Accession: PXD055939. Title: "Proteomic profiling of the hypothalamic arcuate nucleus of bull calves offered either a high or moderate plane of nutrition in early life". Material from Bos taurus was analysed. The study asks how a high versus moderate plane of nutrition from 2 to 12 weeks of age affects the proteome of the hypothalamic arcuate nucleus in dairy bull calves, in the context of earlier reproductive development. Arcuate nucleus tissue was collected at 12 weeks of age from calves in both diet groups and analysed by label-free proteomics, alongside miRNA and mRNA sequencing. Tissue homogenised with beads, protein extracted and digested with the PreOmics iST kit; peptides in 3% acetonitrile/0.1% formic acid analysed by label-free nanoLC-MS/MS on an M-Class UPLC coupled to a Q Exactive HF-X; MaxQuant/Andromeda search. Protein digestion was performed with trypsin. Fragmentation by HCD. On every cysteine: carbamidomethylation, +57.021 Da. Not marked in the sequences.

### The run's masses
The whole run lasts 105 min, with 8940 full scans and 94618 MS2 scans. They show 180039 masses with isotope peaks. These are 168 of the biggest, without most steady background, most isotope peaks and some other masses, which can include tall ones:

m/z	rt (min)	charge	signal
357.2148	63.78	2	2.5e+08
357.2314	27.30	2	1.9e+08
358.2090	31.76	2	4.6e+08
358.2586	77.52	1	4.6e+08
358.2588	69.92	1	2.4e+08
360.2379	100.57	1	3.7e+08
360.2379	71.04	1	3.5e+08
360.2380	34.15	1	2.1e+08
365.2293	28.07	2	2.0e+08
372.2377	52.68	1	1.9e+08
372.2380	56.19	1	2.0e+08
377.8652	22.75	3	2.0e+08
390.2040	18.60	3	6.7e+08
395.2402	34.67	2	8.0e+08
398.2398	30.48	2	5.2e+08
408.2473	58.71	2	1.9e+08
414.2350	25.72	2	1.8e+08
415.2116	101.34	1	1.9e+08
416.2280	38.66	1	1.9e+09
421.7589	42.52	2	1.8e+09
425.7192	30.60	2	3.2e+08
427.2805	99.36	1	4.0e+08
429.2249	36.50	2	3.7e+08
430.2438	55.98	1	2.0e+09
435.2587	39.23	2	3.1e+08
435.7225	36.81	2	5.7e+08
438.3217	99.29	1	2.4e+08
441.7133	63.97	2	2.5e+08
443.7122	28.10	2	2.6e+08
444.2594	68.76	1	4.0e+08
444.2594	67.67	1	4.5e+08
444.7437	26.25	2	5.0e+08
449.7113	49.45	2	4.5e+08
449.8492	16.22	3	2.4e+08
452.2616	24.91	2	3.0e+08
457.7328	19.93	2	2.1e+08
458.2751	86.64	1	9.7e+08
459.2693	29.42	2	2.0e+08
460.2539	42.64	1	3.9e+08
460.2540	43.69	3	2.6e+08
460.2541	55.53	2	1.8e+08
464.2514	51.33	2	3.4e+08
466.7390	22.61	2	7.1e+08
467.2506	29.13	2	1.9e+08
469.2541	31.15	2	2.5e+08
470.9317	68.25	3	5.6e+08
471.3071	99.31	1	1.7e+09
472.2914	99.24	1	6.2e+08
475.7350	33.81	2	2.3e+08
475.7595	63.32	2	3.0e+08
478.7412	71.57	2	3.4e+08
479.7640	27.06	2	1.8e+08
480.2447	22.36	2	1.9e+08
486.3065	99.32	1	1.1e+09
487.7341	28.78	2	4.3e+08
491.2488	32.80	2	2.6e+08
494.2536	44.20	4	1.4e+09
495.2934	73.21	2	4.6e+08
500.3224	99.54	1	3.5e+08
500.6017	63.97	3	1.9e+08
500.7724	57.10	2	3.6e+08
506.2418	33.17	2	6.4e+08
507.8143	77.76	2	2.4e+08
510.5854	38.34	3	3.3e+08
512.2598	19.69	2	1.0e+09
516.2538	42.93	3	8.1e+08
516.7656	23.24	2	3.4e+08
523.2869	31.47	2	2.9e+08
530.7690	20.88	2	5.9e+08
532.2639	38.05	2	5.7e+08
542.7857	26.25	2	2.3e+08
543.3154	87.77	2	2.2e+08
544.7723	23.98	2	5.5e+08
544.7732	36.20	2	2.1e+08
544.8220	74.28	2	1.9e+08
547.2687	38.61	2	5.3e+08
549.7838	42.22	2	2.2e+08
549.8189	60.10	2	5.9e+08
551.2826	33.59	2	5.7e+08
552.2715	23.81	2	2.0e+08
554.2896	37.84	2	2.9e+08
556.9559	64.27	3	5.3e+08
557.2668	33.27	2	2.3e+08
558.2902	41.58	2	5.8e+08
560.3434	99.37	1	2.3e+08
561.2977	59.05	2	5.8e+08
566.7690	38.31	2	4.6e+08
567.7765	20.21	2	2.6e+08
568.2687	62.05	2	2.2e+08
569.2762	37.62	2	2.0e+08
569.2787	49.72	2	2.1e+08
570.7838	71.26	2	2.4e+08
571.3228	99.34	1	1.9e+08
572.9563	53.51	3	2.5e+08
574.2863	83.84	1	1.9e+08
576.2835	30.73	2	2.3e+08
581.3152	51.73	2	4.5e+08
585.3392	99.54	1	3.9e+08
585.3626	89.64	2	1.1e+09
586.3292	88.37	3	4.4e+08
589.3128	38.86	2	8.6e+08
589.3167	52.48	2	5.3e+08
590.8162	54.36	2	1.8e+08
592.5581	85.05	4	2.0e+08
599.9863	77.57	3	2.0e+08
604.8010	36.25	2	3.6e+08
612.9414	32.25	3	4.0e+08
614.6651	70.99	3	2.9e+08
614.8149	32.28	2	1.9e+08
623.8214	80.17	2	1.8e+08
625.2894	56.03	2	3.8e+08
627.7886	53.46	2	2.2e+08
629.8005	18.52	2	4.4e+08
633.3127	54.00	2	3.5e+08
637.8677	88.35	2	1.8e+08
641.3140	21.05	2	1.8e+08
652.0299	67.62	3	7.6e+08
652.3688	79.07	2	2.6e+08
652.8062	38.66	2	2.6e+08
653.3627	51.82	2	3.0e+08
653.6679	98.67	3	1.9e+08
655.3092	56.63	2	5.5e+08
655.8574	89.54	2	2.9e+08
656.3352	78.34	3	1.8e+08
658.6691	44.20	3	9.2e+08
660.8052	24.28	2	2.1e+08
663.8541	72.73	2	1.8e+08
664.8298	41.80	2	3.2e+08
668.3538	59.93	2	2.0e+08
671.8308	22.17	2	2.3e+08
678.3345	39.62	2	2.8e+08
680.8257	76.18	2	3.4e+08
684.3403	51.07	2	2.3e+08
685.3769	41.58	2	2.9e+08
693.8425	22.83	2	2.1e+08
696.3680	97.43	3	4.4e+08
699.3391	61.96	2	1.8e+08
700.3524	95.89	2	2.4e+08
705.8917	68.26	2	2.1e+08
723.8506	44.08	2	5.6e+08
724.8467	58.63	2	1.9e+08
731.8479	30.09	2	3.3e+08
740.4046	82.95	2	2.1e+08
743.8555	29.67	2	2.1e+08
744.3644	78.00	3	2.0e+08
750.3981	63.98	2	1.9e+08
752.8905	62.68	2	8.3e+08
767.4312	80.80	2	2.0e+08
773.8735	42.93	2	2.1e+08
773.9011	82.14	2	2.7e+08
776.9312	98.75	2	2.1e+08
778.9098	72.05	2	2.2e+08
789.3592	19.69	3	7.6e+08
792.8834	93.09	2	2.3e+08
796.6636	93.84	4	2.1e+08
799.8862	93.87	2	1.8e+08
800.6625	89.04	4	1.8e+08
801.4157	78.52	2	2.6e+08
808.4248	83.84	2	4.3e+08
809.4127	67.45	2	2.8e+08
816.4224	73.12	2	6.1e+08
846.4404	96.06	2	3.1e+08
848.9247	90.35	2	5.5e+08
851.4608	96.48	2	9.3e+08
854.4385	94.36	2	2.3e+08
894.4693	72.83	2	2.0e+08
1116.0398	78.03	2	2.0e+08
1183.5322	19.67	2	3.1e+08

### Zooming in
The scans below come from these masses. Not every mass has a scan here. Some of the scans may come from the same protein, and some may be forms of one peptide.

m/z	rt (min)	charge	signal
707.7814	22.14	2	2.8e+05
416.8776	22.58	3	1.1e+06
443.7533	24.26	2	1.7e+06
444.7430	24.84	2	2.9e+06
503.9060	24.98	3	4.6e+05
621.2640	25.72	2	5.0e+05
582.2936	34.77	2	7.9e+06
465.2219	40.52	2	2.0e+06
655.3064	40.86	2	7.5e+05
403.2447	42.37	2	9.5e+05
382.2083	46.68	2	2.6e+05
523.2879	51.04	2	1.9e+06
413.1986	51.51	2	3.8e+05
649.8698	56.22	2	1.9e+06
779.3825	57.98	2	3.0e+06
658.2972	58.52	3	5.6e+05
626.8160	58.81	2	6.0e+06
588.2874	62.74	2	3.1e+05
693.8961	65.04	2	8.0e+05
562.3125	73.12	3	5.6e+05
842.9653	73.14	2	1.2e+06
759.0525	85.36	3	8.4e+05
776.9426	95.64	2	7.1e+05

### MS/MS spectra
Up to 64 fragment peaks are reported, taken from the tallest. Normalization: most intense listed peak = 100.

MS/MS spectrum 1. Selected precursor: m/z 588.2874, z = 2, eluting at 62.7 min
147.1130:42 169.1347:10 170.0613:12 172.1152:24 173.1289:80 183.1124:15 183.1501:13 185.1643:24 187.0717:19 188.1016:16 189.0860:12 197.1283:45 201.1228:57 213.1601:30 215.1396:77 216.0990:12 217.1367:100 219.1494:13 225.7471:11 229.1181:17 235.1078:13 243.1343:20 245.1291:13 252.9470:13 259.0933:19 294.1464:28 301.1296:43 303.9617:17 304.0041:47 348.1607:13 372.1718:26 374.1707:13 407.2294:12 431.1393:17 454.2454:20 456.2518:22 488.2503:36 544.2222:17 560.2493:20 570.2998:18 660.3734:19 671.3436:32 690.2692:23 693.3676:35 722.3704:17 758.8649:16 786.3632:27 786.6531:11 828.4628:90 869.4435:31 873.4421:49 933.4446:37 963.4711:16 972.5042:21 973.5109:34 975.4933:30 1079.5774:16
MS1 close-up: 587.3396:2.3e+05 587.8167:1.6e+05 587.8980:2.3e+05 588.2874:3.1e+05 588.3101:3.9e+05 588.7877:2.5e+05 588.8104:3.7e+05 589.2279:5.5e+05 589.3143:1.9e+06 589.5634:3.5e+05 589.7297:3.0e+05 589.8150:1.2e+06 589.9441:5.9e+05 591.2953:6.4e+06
Top candidate: EIFDTYIM[Oxidation]K
Probability: 99%
From: Beta-adrenergic receptor kinase 1 (GRK2, P21146)
Fragment assignments: 147.1130 -> y1+ +K, 294.1464 -> y2+ +M[Oxidation], 407.2294 -> y3+ +I, 570.2998 -> y4+ +Y, 671.3436 -> y5+ +T, 786.3632 -> y6+ +D, 933.4446 -> y7+ +F, 243.1343 -> b2+ +EI, 722.3704 -> y6-CH4SO+, 869.4435 -> y7-CH4SO+, 215.1396 -> a2+

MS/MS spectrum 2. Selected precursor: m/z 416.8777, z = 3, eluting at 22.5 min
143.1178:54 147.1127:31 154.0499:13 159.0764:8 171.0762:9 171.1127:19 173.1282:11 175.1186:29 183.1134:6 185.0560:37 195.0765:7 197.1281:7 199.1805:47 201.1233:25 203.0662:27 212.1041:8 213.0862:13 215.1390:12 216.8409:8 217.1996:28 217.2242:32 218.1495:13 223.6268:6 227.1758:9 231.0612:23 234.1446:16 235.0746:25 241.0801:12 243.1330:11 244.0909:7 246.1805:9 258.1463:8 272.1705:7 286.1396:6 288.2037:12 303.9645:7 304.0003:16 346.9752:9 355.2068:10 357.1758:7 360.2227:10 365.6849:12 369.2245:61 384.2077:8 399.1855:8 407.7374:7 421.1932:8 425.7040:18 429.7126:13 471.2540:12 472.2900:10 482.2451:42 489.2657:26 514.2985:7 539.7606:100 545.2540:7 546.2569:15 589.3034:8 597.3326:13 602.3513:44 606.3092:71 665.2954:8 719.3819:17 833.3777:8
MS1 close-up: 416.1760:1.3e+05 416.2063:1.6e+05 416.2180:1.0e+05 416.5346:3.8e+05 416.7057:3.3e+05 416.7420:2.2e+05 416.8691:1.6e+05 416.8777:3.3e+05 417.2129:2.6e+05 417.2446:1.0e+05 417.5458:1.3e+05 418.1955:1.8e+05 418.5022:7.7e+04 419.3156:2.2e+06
Top candidate: AVDITTSDRDR
Probability: 99%
From: Hedgehog protein (SHH, F1MM97)
Fragment assignments: 175.1186 -> y1+ +R, 223.6268 -> y3++ +RD, 425.7040 -> y7++, 482.2451 -> y8++ +I, 539.7606 -> y9++ +D, 171.1127 -> b2+ +AV, 286.1396 -> b3+ +D, 833.3777 -> y7-NH3+, 143.1178 -> a2+, 258.1463 -> a3+

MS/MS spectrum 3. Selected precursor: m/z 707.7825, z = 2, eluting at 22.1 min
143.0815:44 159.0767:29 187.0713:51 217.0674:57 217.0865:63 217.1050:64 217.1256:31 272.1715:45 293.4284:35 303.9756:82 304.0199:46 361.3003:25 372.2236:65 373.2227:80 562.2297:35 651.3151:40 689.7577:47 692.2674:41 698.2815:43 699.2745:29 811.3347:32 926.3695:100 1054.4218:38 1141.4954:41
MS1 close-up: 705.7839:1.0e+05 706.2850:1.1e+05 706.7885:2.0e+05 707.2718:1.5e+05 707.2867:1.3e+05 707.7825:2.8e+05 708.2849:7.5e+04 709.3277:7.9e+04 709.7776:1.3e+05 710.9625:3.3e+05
Top candidate: DASSQDCYDTPR
Probability: 99%
From: GRB2-associated-binding protein 1 (GAB1, A6QLU3)
Fragment assignments: 272.1715 -> y2+ +PR, 373.2227 -> y3+ +T, 651.3151 -> y5+ +YD, 811.3347 -> y6+ +C, 926.3695 -> y7+ +D, 1054.4218 -> y8+ +Q, 187.0713 -> b2+ +DA, 562.2297 -> y9-H2O++, 159.0767 -> a2+, 699.2745 -> p-NH3++

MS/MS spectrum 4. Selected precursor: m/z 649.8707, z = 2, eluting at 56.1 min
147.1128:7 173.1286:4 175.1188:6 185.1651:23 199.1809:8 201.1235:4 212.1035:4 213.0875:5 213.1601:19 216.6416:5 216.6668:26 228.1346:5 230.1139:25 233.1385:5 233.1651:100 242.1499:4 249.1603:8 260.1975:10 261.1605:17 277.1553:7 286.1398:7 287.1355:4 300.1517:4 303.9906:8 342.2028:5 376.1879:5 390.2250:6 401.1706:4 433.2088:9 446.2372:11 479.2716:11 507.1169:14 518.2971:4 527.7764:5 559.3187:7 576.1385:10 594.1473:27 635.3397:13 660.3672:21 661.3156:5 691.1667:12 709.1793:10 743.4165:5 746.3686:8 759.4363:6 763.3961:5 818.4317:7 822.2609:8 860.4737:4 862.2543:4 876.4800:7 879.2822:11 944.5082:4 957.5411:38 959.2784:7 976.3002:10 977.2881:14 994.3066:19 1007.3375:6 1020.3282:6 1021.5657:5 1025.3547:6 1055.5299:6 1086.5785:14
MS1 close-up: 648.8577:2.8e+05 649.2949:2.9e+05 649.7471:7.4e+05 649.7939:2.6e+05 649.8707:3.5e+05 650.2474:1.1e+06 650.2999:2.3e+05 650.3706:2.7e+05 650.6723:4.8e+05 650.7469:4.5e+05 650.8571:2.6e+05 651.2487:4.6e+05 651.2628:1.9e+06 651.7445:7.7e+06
Top candidate: LVEPTVTISPSR
Probability: 99%
From: MHC cell surface glycoprotein (LA-DQB, Q30299)
Fragment assignments: 175.1188 -> y1+ +R, 446.2372 -> y4+ +SPS, 559.3187 -> y5+ +I, 660.3672 -> y6+ +T, 759.4363 -> y7+ +V, 860.4737 -> y8+ +T, 957.5411 -> y9+ +P, 479.2716 -> y9++, 1086.5785 -> y10+ +E, 213.1601 -> b2+ +LV, 342.2028 -> b3+ +E, 185.1651 -> a2+

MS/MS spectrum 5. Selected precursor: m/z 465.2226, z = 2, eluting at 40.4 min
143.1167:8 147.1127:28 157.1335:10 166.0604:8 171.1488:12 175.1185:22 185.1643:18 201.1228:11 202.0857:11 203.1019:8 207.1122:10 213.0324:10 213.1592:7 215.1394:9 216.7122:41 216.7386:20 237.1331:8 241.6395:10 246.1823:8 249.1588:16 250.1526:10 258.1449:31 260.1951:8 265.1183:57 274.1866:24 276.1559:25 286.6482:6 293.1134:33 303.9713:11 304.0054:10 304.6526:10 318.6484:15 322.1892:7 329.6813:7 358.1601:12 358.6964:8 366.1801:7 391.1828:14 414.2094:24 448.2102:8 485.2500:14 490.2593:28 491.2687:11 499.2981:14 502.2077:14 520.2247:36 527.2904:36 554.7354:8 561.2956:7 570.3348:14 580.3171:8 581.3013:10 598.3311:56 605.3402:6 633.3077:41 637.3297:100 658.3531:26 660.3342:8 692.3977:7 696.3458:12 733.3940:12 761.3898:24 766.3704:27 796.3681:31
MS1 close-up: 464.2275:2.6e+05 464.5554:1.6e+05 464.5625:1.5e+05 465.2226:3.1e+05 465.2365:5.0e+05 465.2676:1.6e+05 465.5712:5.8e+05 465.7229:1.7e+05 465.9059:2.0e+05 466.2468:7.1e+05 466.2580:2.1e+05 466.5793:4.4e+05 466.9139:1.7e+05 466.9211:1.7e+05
Top candidate: YEFSEVR
Probability: 99%
From: Protein disulfide isomerase CRELD2 (CRELD2, Q2KIT5)
Fragment assignments: 175.1185 -> y1+ +R, 274.1866 -> y2+ +V, 490.2593 -> y4+ +SE, 637.3297 -> y5+ +F, 766.3704 -> y6+ +E, 293.1134 -> b2+ +YE, 265.1183 -> a2+

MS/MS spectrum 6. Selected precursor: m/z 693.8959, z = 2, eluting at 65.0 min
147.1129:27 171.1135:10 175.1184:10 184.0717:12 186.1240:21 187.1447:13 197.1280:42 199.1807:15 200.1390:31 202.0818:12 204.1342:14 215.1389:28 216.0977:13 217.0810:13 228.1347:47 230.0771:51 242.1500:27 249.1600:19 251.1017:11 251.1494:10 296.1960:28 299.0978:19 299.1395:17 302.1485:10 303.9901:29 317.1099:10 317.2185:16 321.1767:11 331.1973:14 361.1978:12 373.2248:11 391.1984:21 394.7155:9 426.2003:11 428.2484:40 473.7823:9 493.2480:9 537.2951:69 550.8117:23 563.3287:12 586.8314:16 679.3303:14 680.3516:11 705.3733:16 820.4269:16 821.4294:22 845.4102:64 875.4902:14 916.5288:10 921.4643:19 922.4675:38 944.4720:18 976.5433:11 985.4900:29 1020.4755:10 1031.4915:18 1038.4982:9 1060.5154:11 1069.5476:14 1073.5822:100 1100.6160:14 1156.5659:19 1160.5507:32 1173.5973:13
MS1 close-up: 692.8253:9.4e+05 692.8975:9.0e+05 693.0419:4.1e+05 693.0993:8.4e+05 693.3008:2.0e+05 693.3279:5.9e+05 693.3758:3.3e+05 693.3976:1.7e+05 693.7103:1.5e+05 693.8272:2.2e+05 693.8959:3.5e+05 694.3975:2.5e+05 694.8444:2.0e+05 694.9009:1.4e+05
Top candidate: LTVPTGLSVTSPSK
Probability: 99%
From: Anion exchange protein (SLC4A3, E1BKK3)
Fragment assignments: 147.1129 -> y1+ +K, 331.1973 -> y3+ +PS, 705.3733 -> y7+, 875.4902 -> y9+ +GL, 1073.5822 -> y11+ +PT, 537.2951 -> y11++, 586.8314 -> y12++ +V, 215.1389 -> b2+ +LT, 197.1280 -> b2-H2O+, 296.1960 -> b3-H2O+, 187.1447 -> a2+
Probably co-isolated: NDSFTTCIELGK (2+, m/z 692.83): 204.1342 -> y2+, 230.0771 -> b2+, 317.1099 -> b3+, 317.2185 -> y3+, 820.4269 -> y7+, 921.4643 -> y8+

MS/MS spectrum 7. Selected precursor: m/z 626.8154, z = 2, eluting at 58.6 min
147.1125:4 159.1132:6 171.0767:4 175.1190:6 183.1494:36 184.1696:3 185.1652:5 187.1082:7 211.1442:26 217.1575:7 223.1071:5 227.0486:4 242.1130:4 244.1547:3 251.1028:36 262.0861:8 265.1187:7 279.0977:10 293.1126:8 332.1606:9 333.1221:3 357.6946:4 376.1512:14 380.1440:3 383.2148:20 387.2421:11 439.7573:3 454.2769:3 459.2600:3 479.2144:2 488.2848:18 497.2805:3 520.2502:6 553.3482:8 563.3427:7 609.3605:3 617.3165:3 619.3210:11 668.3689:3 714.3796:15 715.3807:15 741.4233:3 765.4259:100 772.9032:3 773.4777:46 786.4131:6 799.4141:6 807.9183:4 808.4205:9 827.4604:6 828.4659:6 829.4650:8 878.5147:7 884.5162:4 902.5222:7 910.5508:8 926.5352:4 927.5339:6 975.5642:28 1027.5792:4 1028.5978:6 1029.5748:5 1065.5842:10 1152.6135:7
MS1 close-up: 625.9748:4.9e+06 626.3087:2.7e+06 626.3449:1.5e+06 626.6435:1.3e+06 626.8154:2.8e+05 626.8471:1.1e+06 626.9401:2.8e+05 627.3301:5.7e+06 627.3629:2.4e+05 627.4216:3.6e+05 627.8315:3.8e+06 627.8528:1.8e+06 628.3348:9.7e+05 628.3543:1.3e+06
Top candidate: not identified
Seems to contain ions of: TCAYTNHTVLPEALER (3+, m/z 625.64): 175.1190 -> y1+, 262.0861 -> b2+, 333.1221 -> b3+, 488.2848 -> y4+, 714.3796 -> y6+, 827.4604 -> y7+, 926.5352 -> y8+, 1027.5792 -> y9+

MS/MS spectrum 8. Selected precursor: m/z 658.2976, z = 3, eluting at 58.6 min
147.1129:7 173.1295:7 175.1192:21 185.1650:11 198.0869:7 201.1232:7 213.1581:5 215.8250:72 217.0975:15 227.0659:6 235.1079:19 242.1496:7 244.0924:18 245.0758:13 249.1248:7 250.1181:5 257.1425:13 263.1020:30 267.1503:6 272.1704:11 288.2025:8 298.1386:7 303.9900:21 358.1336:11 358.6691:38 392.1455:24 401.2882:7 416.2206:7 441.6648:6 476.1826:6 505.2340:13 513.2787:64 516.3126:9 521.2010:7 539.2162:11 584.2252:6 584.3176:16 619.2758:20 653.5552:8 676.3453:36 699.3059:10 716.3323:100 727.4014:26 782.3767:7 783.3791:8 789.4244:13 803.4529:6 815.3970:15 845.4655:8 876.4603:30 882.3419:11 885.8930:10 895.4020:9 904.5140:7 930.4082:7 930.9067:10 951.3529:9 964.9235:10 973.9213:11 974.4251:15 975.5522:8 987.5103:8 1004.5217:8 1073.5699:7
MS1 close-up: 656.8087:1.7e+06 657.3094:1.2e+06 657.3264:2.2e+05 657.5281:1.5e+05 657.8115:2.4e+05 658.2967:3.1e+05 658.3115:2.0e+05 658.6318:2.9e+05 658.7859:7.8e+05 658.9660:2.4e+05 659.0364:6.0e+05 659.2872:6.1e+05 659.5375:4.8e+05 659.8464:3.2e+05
Top candidate: DDNQHSNASQSLCDIIR
Probability: 99%
From: Protein phosphatase 6 regulatory subunit 1 (PPP6R1, G3N214)
Fragment assignments: 175.1192 -> y1+ +R, 288.2025 -> y2+ +I, 401.2882 -> y3+ +I, 516.3126 -> y4+ +D, 676.3453 -> y5+ +C, 789.4244 -> y6+ +L, 876.4603 -> y7+ +S, 1004.5217 -> y8+ +Q, 882.3419 -> b8+, 441.6648 -> b8++, 951.3529 -> b9-H2O+, 476.1826 -> b9-H2O++, 584.2252 -> b11-NH3++

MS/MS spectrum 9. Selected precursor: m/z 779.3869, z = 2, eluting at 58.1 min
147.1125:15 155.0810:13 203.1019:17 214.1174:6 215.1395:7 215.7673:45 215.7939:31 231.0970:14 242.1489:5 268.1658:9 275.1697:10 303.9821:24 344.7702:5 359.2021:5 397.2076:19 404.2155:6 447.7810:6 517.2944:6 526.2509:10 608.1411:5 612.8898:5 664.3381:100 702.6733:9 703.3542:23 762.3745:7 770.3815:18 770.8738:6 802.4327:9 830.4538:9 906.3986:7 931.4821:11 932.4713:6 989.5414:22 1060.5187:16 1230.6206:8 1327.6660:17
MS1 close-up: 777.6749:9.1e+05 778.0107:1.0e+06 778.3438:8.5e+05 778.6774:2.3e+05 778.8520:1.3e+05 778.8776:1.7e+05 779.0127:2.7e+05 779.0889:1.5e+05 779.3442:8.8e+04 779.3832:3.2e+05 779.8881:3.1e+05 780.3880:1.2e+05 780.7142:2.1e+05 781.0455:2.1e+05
Top candidate: TEPGLEEVGEIEQK
Probability: 99%
From: Prepronociceptin (PNOC, O62647)
Fragment assignments: 147.1125 -> y1+ +K, 275.1697 -> y2+ +Q, 404.2155 -> y3+ +E, 517.2944 -> y4+ +I, 703.3542 -> y6+ +GE, 802.4327 -> y7+ +V, 931.4821 -> y8+ +E, 1060.5187 -> y9+ +E, 1230.6206 -> y11+ +GL, 1327.6660 -> y12+ +P, 664.3381 -> y12++, 231.0970 -> b2+ +TE, 203.1019 -> a2+, 770.3815 -> p-H2O++, 770.8738 -> p-NH3++, 155.0810 -> int PG, 268.1658 -> int PGL, 397.2076 -> int EPGL, 526.2509 -> int PGLEE

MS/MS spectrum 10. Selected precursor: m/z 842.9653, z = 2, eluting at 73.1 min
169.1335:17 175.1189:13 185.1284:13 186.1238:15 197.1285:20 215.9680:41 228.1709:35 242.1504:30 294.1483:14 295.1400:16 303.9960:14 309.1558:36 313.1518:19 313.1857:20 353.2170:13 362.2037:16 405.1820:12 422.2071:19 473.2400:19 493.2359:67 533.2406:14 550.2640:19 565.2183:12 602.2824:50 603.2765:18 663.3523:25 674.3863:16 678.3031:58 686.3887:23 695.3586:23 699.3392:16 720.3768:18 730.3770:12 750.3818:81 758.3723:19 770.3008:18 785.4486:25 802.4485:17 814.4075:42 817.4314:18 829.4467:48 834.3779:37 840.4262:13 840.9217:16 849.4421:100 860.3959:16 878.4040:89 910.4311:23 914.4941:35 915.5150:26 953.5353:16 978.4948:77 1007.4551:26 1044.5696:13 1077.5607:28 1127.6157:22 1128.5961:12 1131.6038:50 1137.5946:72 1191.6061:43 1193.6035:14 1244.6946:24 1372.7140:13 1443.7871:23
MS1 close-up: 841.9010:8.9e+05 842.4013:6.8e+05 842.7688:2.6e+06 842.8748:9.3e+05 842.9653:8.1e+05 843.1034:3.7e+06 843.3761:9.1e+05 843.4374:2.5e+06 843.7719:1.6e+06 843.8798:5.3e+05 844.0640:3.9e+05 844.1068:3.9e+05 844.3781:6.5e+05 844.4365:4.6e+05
Top candidate: LQAQLSELQAQLSQK
Probability: 90%
From: Nuclear mitotic apparatus protein 1 (NUMA1, A0ABI0P0E9)
Fragment assignments: 362.2037 -> y3+ +SQK, 674.3863 -> y6+ +AQL, 802.4485 -> y7+ +Q, 915.5150 -> y8+ +L, 1044.5696 -> y9+ +E, 1131.6038 -> y10+ +S, 1244.6946 -> y11+ +L, 1443.7871 -> y13+ +AQ, 242.1504 -> b2+ +LQ, 313.1857 -> b3+ +A, 1193.6035 -> b11-NH3+

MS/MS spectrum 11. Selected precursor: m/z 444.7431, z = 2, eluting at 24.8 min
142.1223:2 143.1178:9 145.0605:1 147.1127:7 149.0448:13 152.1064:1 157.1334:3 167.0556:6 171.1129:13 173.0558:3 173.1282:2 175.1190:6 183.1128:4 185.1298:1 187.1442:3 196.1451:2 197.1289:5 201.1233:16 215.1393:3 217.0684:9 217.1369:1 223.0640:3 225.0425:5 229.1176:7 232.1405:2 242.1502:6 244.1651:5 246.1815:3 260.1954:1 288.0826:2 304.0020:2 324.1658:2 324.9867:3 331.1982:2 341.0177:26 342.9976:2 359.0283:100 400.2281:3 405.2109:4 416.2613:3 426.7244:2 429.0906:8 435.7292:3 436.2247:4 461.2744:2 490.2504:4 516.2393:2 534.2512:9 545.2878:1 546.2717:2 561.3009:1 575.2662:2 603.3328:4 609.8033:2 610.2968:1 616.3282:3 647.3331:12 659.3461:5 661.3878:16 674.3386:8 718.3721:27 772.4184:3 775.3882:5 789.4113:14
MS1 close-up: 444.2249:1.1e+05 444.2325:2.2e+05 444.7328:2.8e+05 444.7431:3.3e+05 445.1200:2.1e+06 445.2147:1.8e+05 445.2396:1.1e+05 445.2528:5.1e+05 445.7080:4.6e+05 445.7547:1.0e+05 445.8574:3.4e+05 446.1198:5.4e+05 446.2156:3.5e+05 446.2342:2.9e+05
Top candidate: VAALETER
Probability: 99%
From: Nuclear mitotic apparatus protein 1 (NUMA1, A0ABI0P0E9)
Fragment assignments: 175.1190 -> y1+ +R, 405.2109 -> y3+ +TE, 534.2512 -> y4+ +E, 647.3331 -> y5+ +L, 718.3721 -> y6+ +A, 789.4113 -> y7+ +A, 171.1129 -> b2+ +VA, 242.1502 -> b3+ +A, 516.2393 -> y4-H2O+, 143.1178 -> a2+, 436.2247 -> p-NH3++

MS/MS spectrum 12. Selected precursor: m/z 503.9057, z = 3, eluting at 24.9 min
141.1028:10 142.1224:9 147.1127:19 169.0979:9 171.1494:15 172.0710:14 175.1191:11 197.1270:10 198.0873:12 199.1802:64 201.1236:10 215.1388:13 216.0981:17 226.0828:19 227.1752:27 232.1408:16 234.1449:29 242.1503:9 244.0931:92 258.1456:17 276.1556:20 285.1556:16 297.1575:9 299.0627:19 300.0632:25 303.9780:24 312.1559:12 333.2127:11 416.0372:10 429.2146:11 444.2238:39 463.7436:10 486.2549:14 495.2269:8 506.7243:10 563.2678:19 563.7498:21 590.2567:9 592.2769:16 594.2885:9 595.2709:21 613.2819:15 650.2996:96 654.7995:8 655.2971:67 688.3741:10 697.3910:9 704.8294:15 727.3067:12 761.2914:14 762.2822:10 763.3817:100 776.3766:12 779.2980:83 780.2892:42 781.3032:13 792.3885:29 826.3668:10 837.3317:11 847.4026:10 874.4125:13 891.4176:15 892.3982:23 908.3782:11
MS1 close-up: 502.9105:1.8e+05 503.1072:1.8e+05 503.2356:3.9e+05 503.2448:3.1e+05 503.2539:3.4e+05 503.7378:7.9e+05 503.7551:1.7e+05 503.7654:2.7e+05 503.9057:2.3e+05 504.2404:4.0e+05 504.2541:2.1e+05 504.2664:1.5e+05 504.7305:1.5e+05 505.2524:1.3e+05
Top candidate: NGLVNGEVHNEDGR
Probability: 90%
From: Transmembrane protein 106B (TMEM106B, Q3ZC25)
Fragment assignments: 175.1191 -> y1+ +R, 232.1408 -> y2+ +G, 590.2567 -> y5+ +NED, 727.3067 -> y6+ +H, 826.3668 -> y7+ +V, 506.7243 -> y9++ +GE, 563.7498 -> y10++ +N, 613.2819 -> y11++ +V, 172.0710 -> b2+ +NG, 285.1556 -> b3+ +L
Probably co-isolated: DQLSDDVSK (2+, m/z 503.74): 147.1127 -> y1+, 234.1449 -> y2+, 244.0931 -> b2+, 333.2127 -> y3+, 563.2678 -> y5+, 650.2996 -> y6+, 763.3817 -> y7+

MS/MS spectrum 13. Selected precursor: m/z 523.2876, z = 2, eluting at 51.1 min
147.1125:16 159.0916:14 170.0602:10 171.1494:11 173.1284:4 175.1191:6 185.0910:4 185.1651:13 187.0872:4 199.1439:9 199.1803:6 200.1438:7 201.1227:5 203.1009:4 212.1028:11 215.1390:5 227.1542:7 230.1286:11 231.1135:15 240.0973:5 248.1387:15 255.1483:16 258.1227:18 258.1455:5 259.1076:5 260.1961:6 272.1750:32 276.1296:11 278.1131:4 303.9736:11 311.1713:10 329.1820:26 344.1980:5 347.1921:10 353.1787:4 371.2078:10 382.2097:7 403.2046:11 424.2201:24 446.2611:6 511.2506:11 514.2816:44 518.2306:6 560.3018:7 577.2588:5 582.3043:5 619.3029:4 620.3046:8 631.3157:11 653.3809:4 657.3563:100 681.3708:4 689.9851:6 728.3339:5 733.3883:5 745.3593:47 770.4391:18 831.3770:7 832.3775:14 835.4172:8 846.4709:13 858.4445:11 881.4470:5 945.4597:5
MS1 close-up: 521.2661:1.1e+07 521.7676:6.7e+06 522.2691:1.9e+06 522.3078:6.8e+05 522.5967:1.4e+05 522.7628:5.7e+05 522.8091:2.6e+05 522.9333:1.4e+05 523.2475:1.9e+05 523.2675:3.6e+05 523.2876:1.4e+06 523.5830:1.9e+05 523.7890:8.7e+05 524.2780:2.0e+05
Top candidate: QFIPNVAEK
Probability: 99%
From: Hedgehog protein (SHH, F1MM97)
Fragment assignments: 147.1125 -> y1+ +K, 347.1921 -> y3+ +AE, 446.2611 -> y4+ +V, 560.3018 -> y5+ +N, 657.3563 -> y6+ +P, 329.1820 -> y6++, 770.4391 -> y7+ +I, 258.1455 -> y2-H2O+, 258.1227 -> b2-H2O+, 259.1076 -> b2-NH3+, 371.2078 -> b3-H2O+, 582.3043 -> b5-H2O+, 681.3708 -> b6-H2O+, 881.4470 -> b8-H2O+, 248.1387 -> a2+, 514.2816 -> p-H2O++, 212.1028 -> int PN, 311.1713 -> int PNV, 382.2097 -> int PNVA, 511.2506 -> int PNVAE
Probably co-isolated: WINLDNNR (2+, m/z 522.77): 175.1191 -> y1+, 403.2046 -> y3+, 518.2306 -> y4+, 631.3157 -> y5+, 745.3593 -> y6+, 858.4445 -> y7+

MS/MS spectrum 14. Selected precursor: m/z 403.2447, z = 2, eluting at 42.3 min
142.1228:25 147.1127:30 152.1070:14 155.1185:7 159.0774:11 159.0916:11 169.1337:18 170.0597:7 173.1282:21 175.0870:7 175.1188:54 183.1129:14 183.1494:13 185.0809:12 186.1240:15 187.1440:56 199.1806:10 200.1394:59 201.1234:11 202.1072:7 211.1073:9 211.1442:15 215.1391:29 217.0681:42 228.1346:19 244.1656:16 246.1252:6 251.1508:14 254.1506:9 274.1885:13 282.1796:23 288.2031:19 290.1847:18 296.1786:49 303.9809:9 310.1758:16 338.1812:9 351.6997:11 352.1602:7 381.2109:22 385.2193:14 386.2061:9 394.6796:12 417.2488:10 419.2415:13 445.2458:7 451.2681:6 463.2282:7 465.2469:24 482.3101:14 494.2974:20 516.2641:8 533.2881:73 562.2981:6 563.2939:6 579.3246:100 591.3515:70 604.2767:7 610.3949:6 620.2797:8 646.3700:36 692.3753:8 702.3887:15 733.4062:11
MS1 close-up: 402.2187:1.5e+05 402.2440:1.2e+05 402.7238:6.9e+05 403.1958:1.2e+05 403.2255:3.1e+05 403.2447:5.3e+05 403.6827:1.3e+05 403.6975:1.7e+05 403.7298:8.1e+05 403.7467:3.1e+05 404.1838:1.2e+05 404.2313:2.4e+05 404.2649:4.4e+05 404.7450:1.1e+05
Top candidate: LTPLAYK
Probability: 98%
From: Hedgehog protein (SHH, F1MM97)
Fragment assignments: 147.1127 -> y1+ +K, 310.1758 -> y2+ +Y, 381.2109 -> y3+ +A, 494.2974 -> y4+ +L, 591.3515 -> y5+ +P, 296.1786 -> y5++, 215.1391 -> b2+ +LT, 187.1440 -> a2+, 282.1796 -> int PLA, 445.2458 -> int PLAY

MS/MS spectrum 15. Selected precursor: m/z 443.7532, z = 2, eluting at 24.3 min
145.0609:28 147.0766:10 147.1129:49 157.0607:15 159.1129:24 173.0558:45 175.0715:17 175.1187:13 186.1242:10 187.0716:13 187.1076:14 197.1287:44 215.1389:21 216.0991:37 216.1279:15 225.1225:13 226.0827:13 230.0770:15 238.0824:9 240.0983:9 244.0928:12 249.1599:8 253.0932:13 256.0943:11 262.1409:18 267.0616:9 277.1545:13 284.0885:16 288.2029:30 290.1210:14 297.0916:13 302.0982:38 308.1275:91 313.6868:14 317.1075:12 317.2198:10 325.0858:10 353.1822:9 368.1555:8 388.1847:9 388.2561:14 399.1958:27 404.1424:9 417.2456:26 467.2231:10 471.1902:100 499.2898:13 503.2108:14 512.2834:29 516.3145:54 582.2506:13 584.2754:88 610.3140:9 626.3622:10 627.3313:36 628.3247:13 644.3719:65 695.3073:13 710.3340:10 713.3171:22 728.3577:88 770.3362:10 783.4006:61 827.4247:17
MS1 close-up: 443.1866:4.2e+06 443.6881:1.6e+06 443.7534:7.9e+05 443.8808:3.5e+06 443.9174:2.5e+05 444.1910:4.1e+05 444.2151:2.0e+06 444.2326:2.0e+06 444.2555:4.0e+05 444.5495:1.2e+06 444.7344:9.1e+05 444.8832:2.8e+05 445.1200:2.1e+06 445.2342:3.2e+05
Top candidate: ELQQAGLK
Probability: 90%
From: Nuclear mitotic apparatus protein 1 (NUMA1, A0ABI0P0E9)
Fragment assignments: 147.1129 -> y1+ +K, 317.2198 -> y3+ +GL, 388.2561 -> y4+ +A, 516.3145 -> y5+ +Q, 644.3719 -> y6+ +Q, 499.2898 -> y5-NH3+, 225.1225 -> b2-H2O+, 353.1822 -> b3-H2O+, 215.1389 -> a2+

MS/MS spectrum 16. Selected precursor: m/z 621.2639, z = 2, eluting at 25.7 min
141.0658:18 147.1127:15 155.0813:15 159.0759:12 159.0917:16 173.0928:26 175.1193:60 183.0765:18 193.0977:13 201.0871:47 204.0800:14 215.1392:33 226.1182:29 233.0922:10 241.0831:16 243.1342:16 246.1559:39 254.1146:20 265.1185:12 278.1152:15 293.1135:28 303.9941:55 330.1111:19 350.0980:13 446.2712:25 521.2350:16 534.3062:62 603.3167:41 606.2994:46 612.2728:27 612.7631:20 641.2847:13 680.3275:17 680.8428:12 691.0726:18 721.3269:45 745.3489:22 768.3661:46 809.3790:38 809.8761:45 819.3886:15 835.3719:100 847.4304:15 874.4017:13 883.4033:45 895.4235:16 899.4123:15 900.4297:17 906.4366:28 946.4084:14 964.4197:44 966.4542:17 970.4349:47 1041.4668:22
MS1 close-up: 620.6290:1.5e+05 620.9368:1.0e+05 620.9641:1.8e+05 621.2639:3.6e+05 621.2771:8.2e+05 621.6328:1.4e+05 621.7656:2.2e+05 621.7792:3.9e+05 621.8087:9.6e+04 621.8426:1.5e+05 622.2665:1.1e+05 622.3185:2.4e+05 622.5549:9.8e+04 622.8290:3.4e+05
Top candidate: GGYENDCSIAR
Probability: 99%
From: Pyruvate dehydrogenase phosphatase regulatory subunit, mitochondrial (PDPR, O46504)
Fragment assignments: 175.1193 -> y1+ +R, 246.1559 -> y2+ +A, 446.2712 -> y4+ +SI, 606.2994 -> y5+ +C, 721.3269 -> y6+ +D, 835.3719 -> y7+ +N, 964.4197 -> y8+ +E, 278.1152 -> b3+ +GGY, 946.4084 -> y8-H2O+, 612.7631 -> p-NH3++
Probably co-isolated: EAASDM[Oxidation]SPYVR (2+, m/z 621.28): 201.0871 -> b2+, 534.3062 -> y4+, 768.3661 -> y6+, 883.4033 -> y7+, 970.4349 -> y8+, 1041.4668 -> y9+

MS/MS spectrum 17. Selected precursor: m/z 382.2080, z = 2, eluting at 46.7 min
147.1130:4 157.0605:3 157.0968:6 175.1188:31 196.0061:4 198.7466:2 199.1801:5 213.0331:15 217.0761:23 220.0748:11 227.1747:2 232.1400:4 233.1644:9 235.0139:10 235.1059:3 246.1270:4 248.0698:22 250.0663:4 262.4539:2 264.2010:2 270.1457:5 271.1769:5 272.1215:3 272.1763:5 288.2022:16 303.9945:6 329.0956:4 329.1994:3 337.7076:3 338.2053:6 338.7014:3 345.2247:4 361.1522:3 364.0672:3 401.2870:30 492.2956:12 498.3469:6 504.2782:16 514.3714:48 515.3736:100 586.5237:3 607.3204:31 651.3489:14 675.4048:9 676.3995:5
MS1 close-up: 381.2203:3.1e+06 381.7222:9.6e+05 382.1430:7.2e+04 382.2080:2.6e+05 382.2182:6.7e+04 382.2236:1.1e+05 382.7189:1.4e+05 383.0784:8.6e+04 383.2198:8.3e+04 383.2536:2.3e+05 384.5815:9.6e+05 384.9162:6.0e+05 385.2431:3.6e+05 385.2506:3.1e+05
Top candidate: GVDFIGR
Probability: 99%
From: Pyruvate dehydrogenase phosphatase regulatory subunit, mitochondrial (PDPR, O46504)
Fragment assignments: 175.1188 -> y1+ +R, 232.1400 -> y2+ +G, 345.2247 -> y3+ +I, 492.2956 -> y4+ +F, 607.3204 -> y5+ +D, 157.0968 -> b2+ +GV, 272.1215 -> b3+ +D

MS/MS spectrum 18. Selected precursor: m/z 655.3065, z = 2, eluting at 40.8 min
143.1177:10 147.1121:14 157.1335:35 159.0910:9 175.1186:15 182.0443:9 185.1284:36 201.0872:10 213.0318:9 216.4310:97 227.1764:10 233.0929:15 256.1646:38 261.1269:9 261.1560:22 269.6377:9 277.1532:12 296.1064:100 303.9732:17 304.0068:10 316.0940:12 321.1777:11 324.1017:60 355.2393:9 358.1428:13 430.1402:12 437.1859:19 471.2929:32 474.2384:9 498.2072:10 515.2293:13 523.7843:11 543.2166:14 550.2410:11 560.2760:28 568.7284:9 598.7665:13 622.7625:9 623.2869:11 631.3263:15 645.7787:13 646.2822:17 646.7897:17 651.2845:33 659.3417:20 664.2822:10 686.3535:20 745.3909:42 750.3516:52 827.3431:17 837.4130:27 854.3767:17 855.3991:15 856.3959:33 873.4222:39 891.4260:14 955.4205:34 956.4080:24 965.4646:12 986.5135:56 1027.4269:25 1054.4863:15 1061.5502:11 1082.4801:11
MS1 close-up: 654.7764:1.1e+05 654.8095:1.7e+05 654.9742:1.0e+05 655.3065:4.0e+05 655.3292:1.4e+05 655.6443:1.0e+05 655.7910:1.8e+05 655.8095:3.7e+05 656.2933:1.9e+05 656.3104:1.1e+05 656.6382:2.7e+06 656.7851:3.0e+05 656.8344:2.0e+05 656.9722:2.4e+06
Top candidate: CYIQNCPLGGK
Probability: 99%
From: Oxytocin-neurophysin 1 (OXT, P01175)
Fragment assignments: 147.1121 -> y1+ +K, 261.1560 -> y3+ +GG, 471.2929 -> y5+ +PL, 631.3263 -> y6+ +C, 873.4222 -> y8+ +QN, 986.5135 -> y9+ +I, 324.1017 -> b2+ +CY, 437.1859 -> b3+ +I, 856.3959 -> y8-NH3+, 296.1064 -> a2+, 646.7897 -> p-NH3++

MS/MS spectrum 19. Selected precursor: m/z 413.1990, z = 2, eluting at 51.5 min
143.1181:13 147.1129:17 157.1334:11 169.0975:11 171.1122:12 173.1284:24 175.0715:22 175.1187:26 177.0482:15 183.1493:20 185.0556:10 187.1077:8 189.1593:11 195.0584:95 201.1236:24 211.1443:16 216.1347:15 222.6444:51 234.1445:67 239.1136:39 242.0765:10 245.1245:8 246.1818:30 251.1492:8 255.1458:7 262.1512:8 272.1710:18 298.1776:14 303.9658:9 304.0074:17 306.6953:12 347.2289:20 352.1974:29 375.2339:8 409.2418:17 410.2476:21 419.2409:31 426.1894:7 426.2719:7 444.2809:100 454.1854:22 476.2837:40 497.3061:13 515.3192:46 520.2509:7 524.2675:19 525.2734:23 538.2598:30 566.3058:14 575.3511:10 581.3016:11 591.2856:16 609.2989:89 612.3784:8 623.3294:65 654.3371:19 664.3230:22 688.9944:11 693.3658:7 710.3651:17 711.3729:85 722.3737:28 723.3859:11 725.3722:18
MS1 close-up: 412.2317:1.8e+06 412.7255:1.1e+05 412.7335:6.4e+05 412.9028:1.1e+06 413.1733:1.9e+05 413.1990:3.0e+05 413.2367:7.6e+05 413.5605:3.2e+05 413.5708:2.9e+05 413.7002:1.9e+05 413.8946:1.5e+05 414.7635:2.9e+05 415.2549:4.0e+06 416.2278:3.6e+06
Top candidate: DSGFFPR
Probability: 90%
From: Anion exchange protein (SLC4A3, E1BKK3)
Fragment assignments: 175.1187 -> y1+ +R, 272.1710 -> y2+ +P, 419.2409 -> y3+ +F, 566.3058 -> y4+ +F, 623.3294 -> y5+ +G, 710.3651 -> y6+ +S, 255.1458 -> y2-NH3+, 185.0556 -> b2-H2O+, 242.0765 -> b3-H2O+, 175.0715 -> a2+
Probably co-isolated: THLGEALAPLSK (3+, m/z 412.90): 147.1129 -> y1+, 234.1445 -> y2+, 239.1136 -> b2+, 347.2289 -> y3+, 352.1974 -> b3+, 444.2809 -> y4+, 515.3192 -> y5+, 538.2598 -> b5+, 609.2989 -> b6+

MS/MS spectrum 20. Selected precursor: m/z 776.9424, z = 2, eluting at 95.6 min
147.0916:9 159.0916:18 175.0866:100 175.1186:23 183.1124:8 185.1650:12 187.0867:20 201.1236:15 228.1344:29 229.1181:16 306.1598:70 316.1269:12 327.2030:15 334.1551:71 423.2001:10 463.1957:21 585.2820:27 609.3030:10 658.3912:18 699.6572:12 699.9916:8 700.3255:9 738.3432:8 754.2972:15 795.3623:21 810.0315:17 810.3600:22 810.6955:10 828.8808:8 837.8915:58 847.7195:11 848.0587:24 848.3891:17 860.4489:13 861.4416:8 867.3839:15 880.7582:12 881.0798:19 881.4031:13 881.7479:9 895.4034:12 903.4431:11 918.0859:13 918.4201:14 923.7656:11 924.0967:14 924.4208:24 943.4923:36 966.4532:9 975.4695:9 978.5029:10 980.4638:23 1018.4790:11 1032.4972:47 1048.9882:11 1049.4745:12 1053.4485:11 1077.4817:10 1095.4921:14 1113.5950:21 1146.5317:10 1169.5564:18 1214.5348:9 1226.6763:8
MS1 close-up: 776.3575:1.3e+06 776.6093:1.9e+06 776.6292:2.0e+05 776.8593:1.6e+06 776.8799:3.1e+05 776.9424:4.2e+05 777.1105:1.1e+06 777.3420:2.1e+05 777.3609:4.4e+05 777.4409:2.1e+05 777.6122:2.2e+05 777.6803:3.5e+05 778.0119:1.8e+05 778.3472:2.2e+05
Top candidate: LNVIGIPCEIISPK
Probability: 90%
From: Pyruvate dehydrogenase phosphatase regulatory subunit, mitochondrial (PDPR, O46504)
Fragment assignments: 943.4923 -> y8+, 1113.5950 -> y10+ +GI, 1226.6763 -> y11+ +I, 228.1344 -> b2+ +LN, 327.2030 -> b3+ +V, 978.5029 -> b9-H2O+
Probably co-isolated: FWEVISDEHGIDPTGSYHGDSDLQLER (4+, m/z 776.36): 175.1186 -> y1+, 334.1551 -> b2+, 463.1957 -> b3+, 658.3912 -> y5+, 860.4489 -> y7+, 975.4695 -> y8+, 1032.4972 -> y9+, 1169.5564 -> y10+

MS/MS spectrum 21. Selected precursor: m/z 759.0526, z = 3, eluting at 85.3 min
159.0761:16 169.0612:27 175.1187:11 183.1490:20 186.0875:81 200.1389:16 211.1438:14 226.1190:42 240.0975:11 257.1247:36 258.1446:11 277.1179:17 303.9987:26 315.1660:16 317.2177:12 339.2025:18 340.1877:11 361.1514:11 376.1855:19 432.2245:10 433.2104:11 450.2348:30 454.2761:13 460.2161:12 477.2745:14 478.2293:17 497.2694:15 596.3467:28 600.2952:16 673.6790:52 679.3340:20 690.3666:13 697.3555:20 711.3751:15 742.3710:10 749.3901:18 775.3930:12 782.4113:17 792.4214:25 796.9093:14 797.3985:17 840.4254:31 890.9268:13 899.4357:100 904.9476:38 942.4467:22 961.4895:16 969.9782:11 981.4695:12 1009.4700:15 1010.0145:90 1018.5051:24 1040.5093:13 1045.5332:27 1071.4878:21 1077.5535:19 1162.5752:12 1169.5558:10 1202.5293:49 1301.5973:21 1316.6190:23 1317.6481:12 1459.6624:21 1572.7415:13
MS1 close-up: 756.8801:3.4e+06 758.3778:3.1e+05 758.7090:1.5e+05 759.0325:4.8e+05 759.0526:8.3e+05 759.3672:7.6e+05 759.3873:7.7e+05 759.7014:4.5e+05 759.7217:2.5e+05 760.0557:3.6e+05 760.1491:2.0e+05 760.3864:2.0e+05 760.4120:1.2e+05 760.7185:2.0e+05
Top candidate: GQAPLESSLDSLGDISLDSSRK
Probability: 90%
From: Nuclear mitotic apparatus protein 1 (NUMA1, A0ABI0P0E9)
Fragment assignments: 477.2745 -> y4+, 792.4214 -> y7+ +SLD, 1077.5535 -> y10+ +GDI, 796.9093 -> y15++, 840.4254 -> y16++ +S, 904.9476 -> y17++ +E, 961.4895 -> y18++ +L, 1010.0145 -> y19++ +P, 673.6790 -> y19+++, 1045.5332 -> y20++ +A, 697.3555 -> y20+++, 186.0875 -> b2+ +GQ, 257.1247 -> b3+ +A, 775.3930 -> y7-NH3+, 169.0612 -> b2-NH3+, 240.0975 -> b3-NH3+, 450.2348 -> b5-NH3+, 258.1446 -> int SLG, 340.1877 -> int PLE

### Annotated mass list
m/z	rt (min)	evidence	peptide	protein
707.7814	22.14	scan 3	DASSQDCYDTPR	GAB1
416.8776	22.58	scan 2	AVDITTSDRDR	SHH
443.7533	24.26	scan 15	ELQQAGLK	NUMA1
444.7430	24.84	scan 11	VAALETER	NUMA1
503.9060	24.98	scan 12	NGLVNGEVHNEDGR	TMEM106B
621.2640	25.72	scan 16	GGYENDCSIAR	PDPR
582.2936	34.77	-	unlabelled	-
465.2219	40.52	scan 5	YEFSEVR	CRELD2
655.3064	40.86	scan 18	CYIQNCPLGGK	OXT
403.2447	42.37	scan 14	LTPLAYK	SHH
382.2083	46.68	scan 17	GVDFIGR	PDPR
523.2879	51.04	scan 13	QFIPNVAEK	SHH
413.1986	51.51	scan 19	DSGFFPR	SLC4A3
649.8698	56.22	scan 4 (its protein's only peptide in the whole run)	LVEPTVTISPSR	LA-DQB (rests on one peptide)
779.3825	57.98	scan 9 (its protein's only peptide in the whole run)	TEPGLEEVGEIEQK	PNOC (rests on one peptide)
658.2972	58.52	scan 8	DDNQHSNASQSLCDIIR	PPP6R1
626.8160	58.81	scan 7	unlabelled	-
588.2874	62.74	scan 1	EIFDTYIM[Oxidation]K	GRK2
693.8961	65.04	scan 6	LTVPTGLSVTSPSK	SLC4A3
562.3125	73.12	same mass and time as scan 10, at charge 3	LQAQLSELQAQLSQK	NUMA1
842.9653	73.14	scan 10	LQAQLSELQAQLSQK	NUMA1
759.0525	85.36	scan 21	GQAPLESSLDSLGDISLDSSRK	NUMA1
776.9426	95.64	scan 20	LNVIGIPCEIISPK	PDPR

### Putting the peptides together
- Scans 2, 13 and 14: 3 peptides of Hedgehog protein (SHH, F1MM97). These scans cover residues 42-57 and 148-158 of its 464 residues.
- Scans 6 and 19: 2 peptides of Anion exchange protein (SLC4A3, E1BKK3). These scans cover residues 464-470 and 981-994 of its 1259 residues.
- Scans 10, 11, 15 and 21: 4 peptides of Nuclear mitotic apparatus protein 1 (NUMA1, A0ABI0P0E9). These scans cover residues 435-442, 1587-1601, 1656-1663 and 1780-1801 of its 2114 residues.
- Scans 16, 17 and 20: 3 peptides of Pyruvate dehydrogenase phosphatase regulatory subunit, mitochondrial (PDPR, O46504). These scans cover residues 146-159, 569-579 and 745-751 of its 878 residues.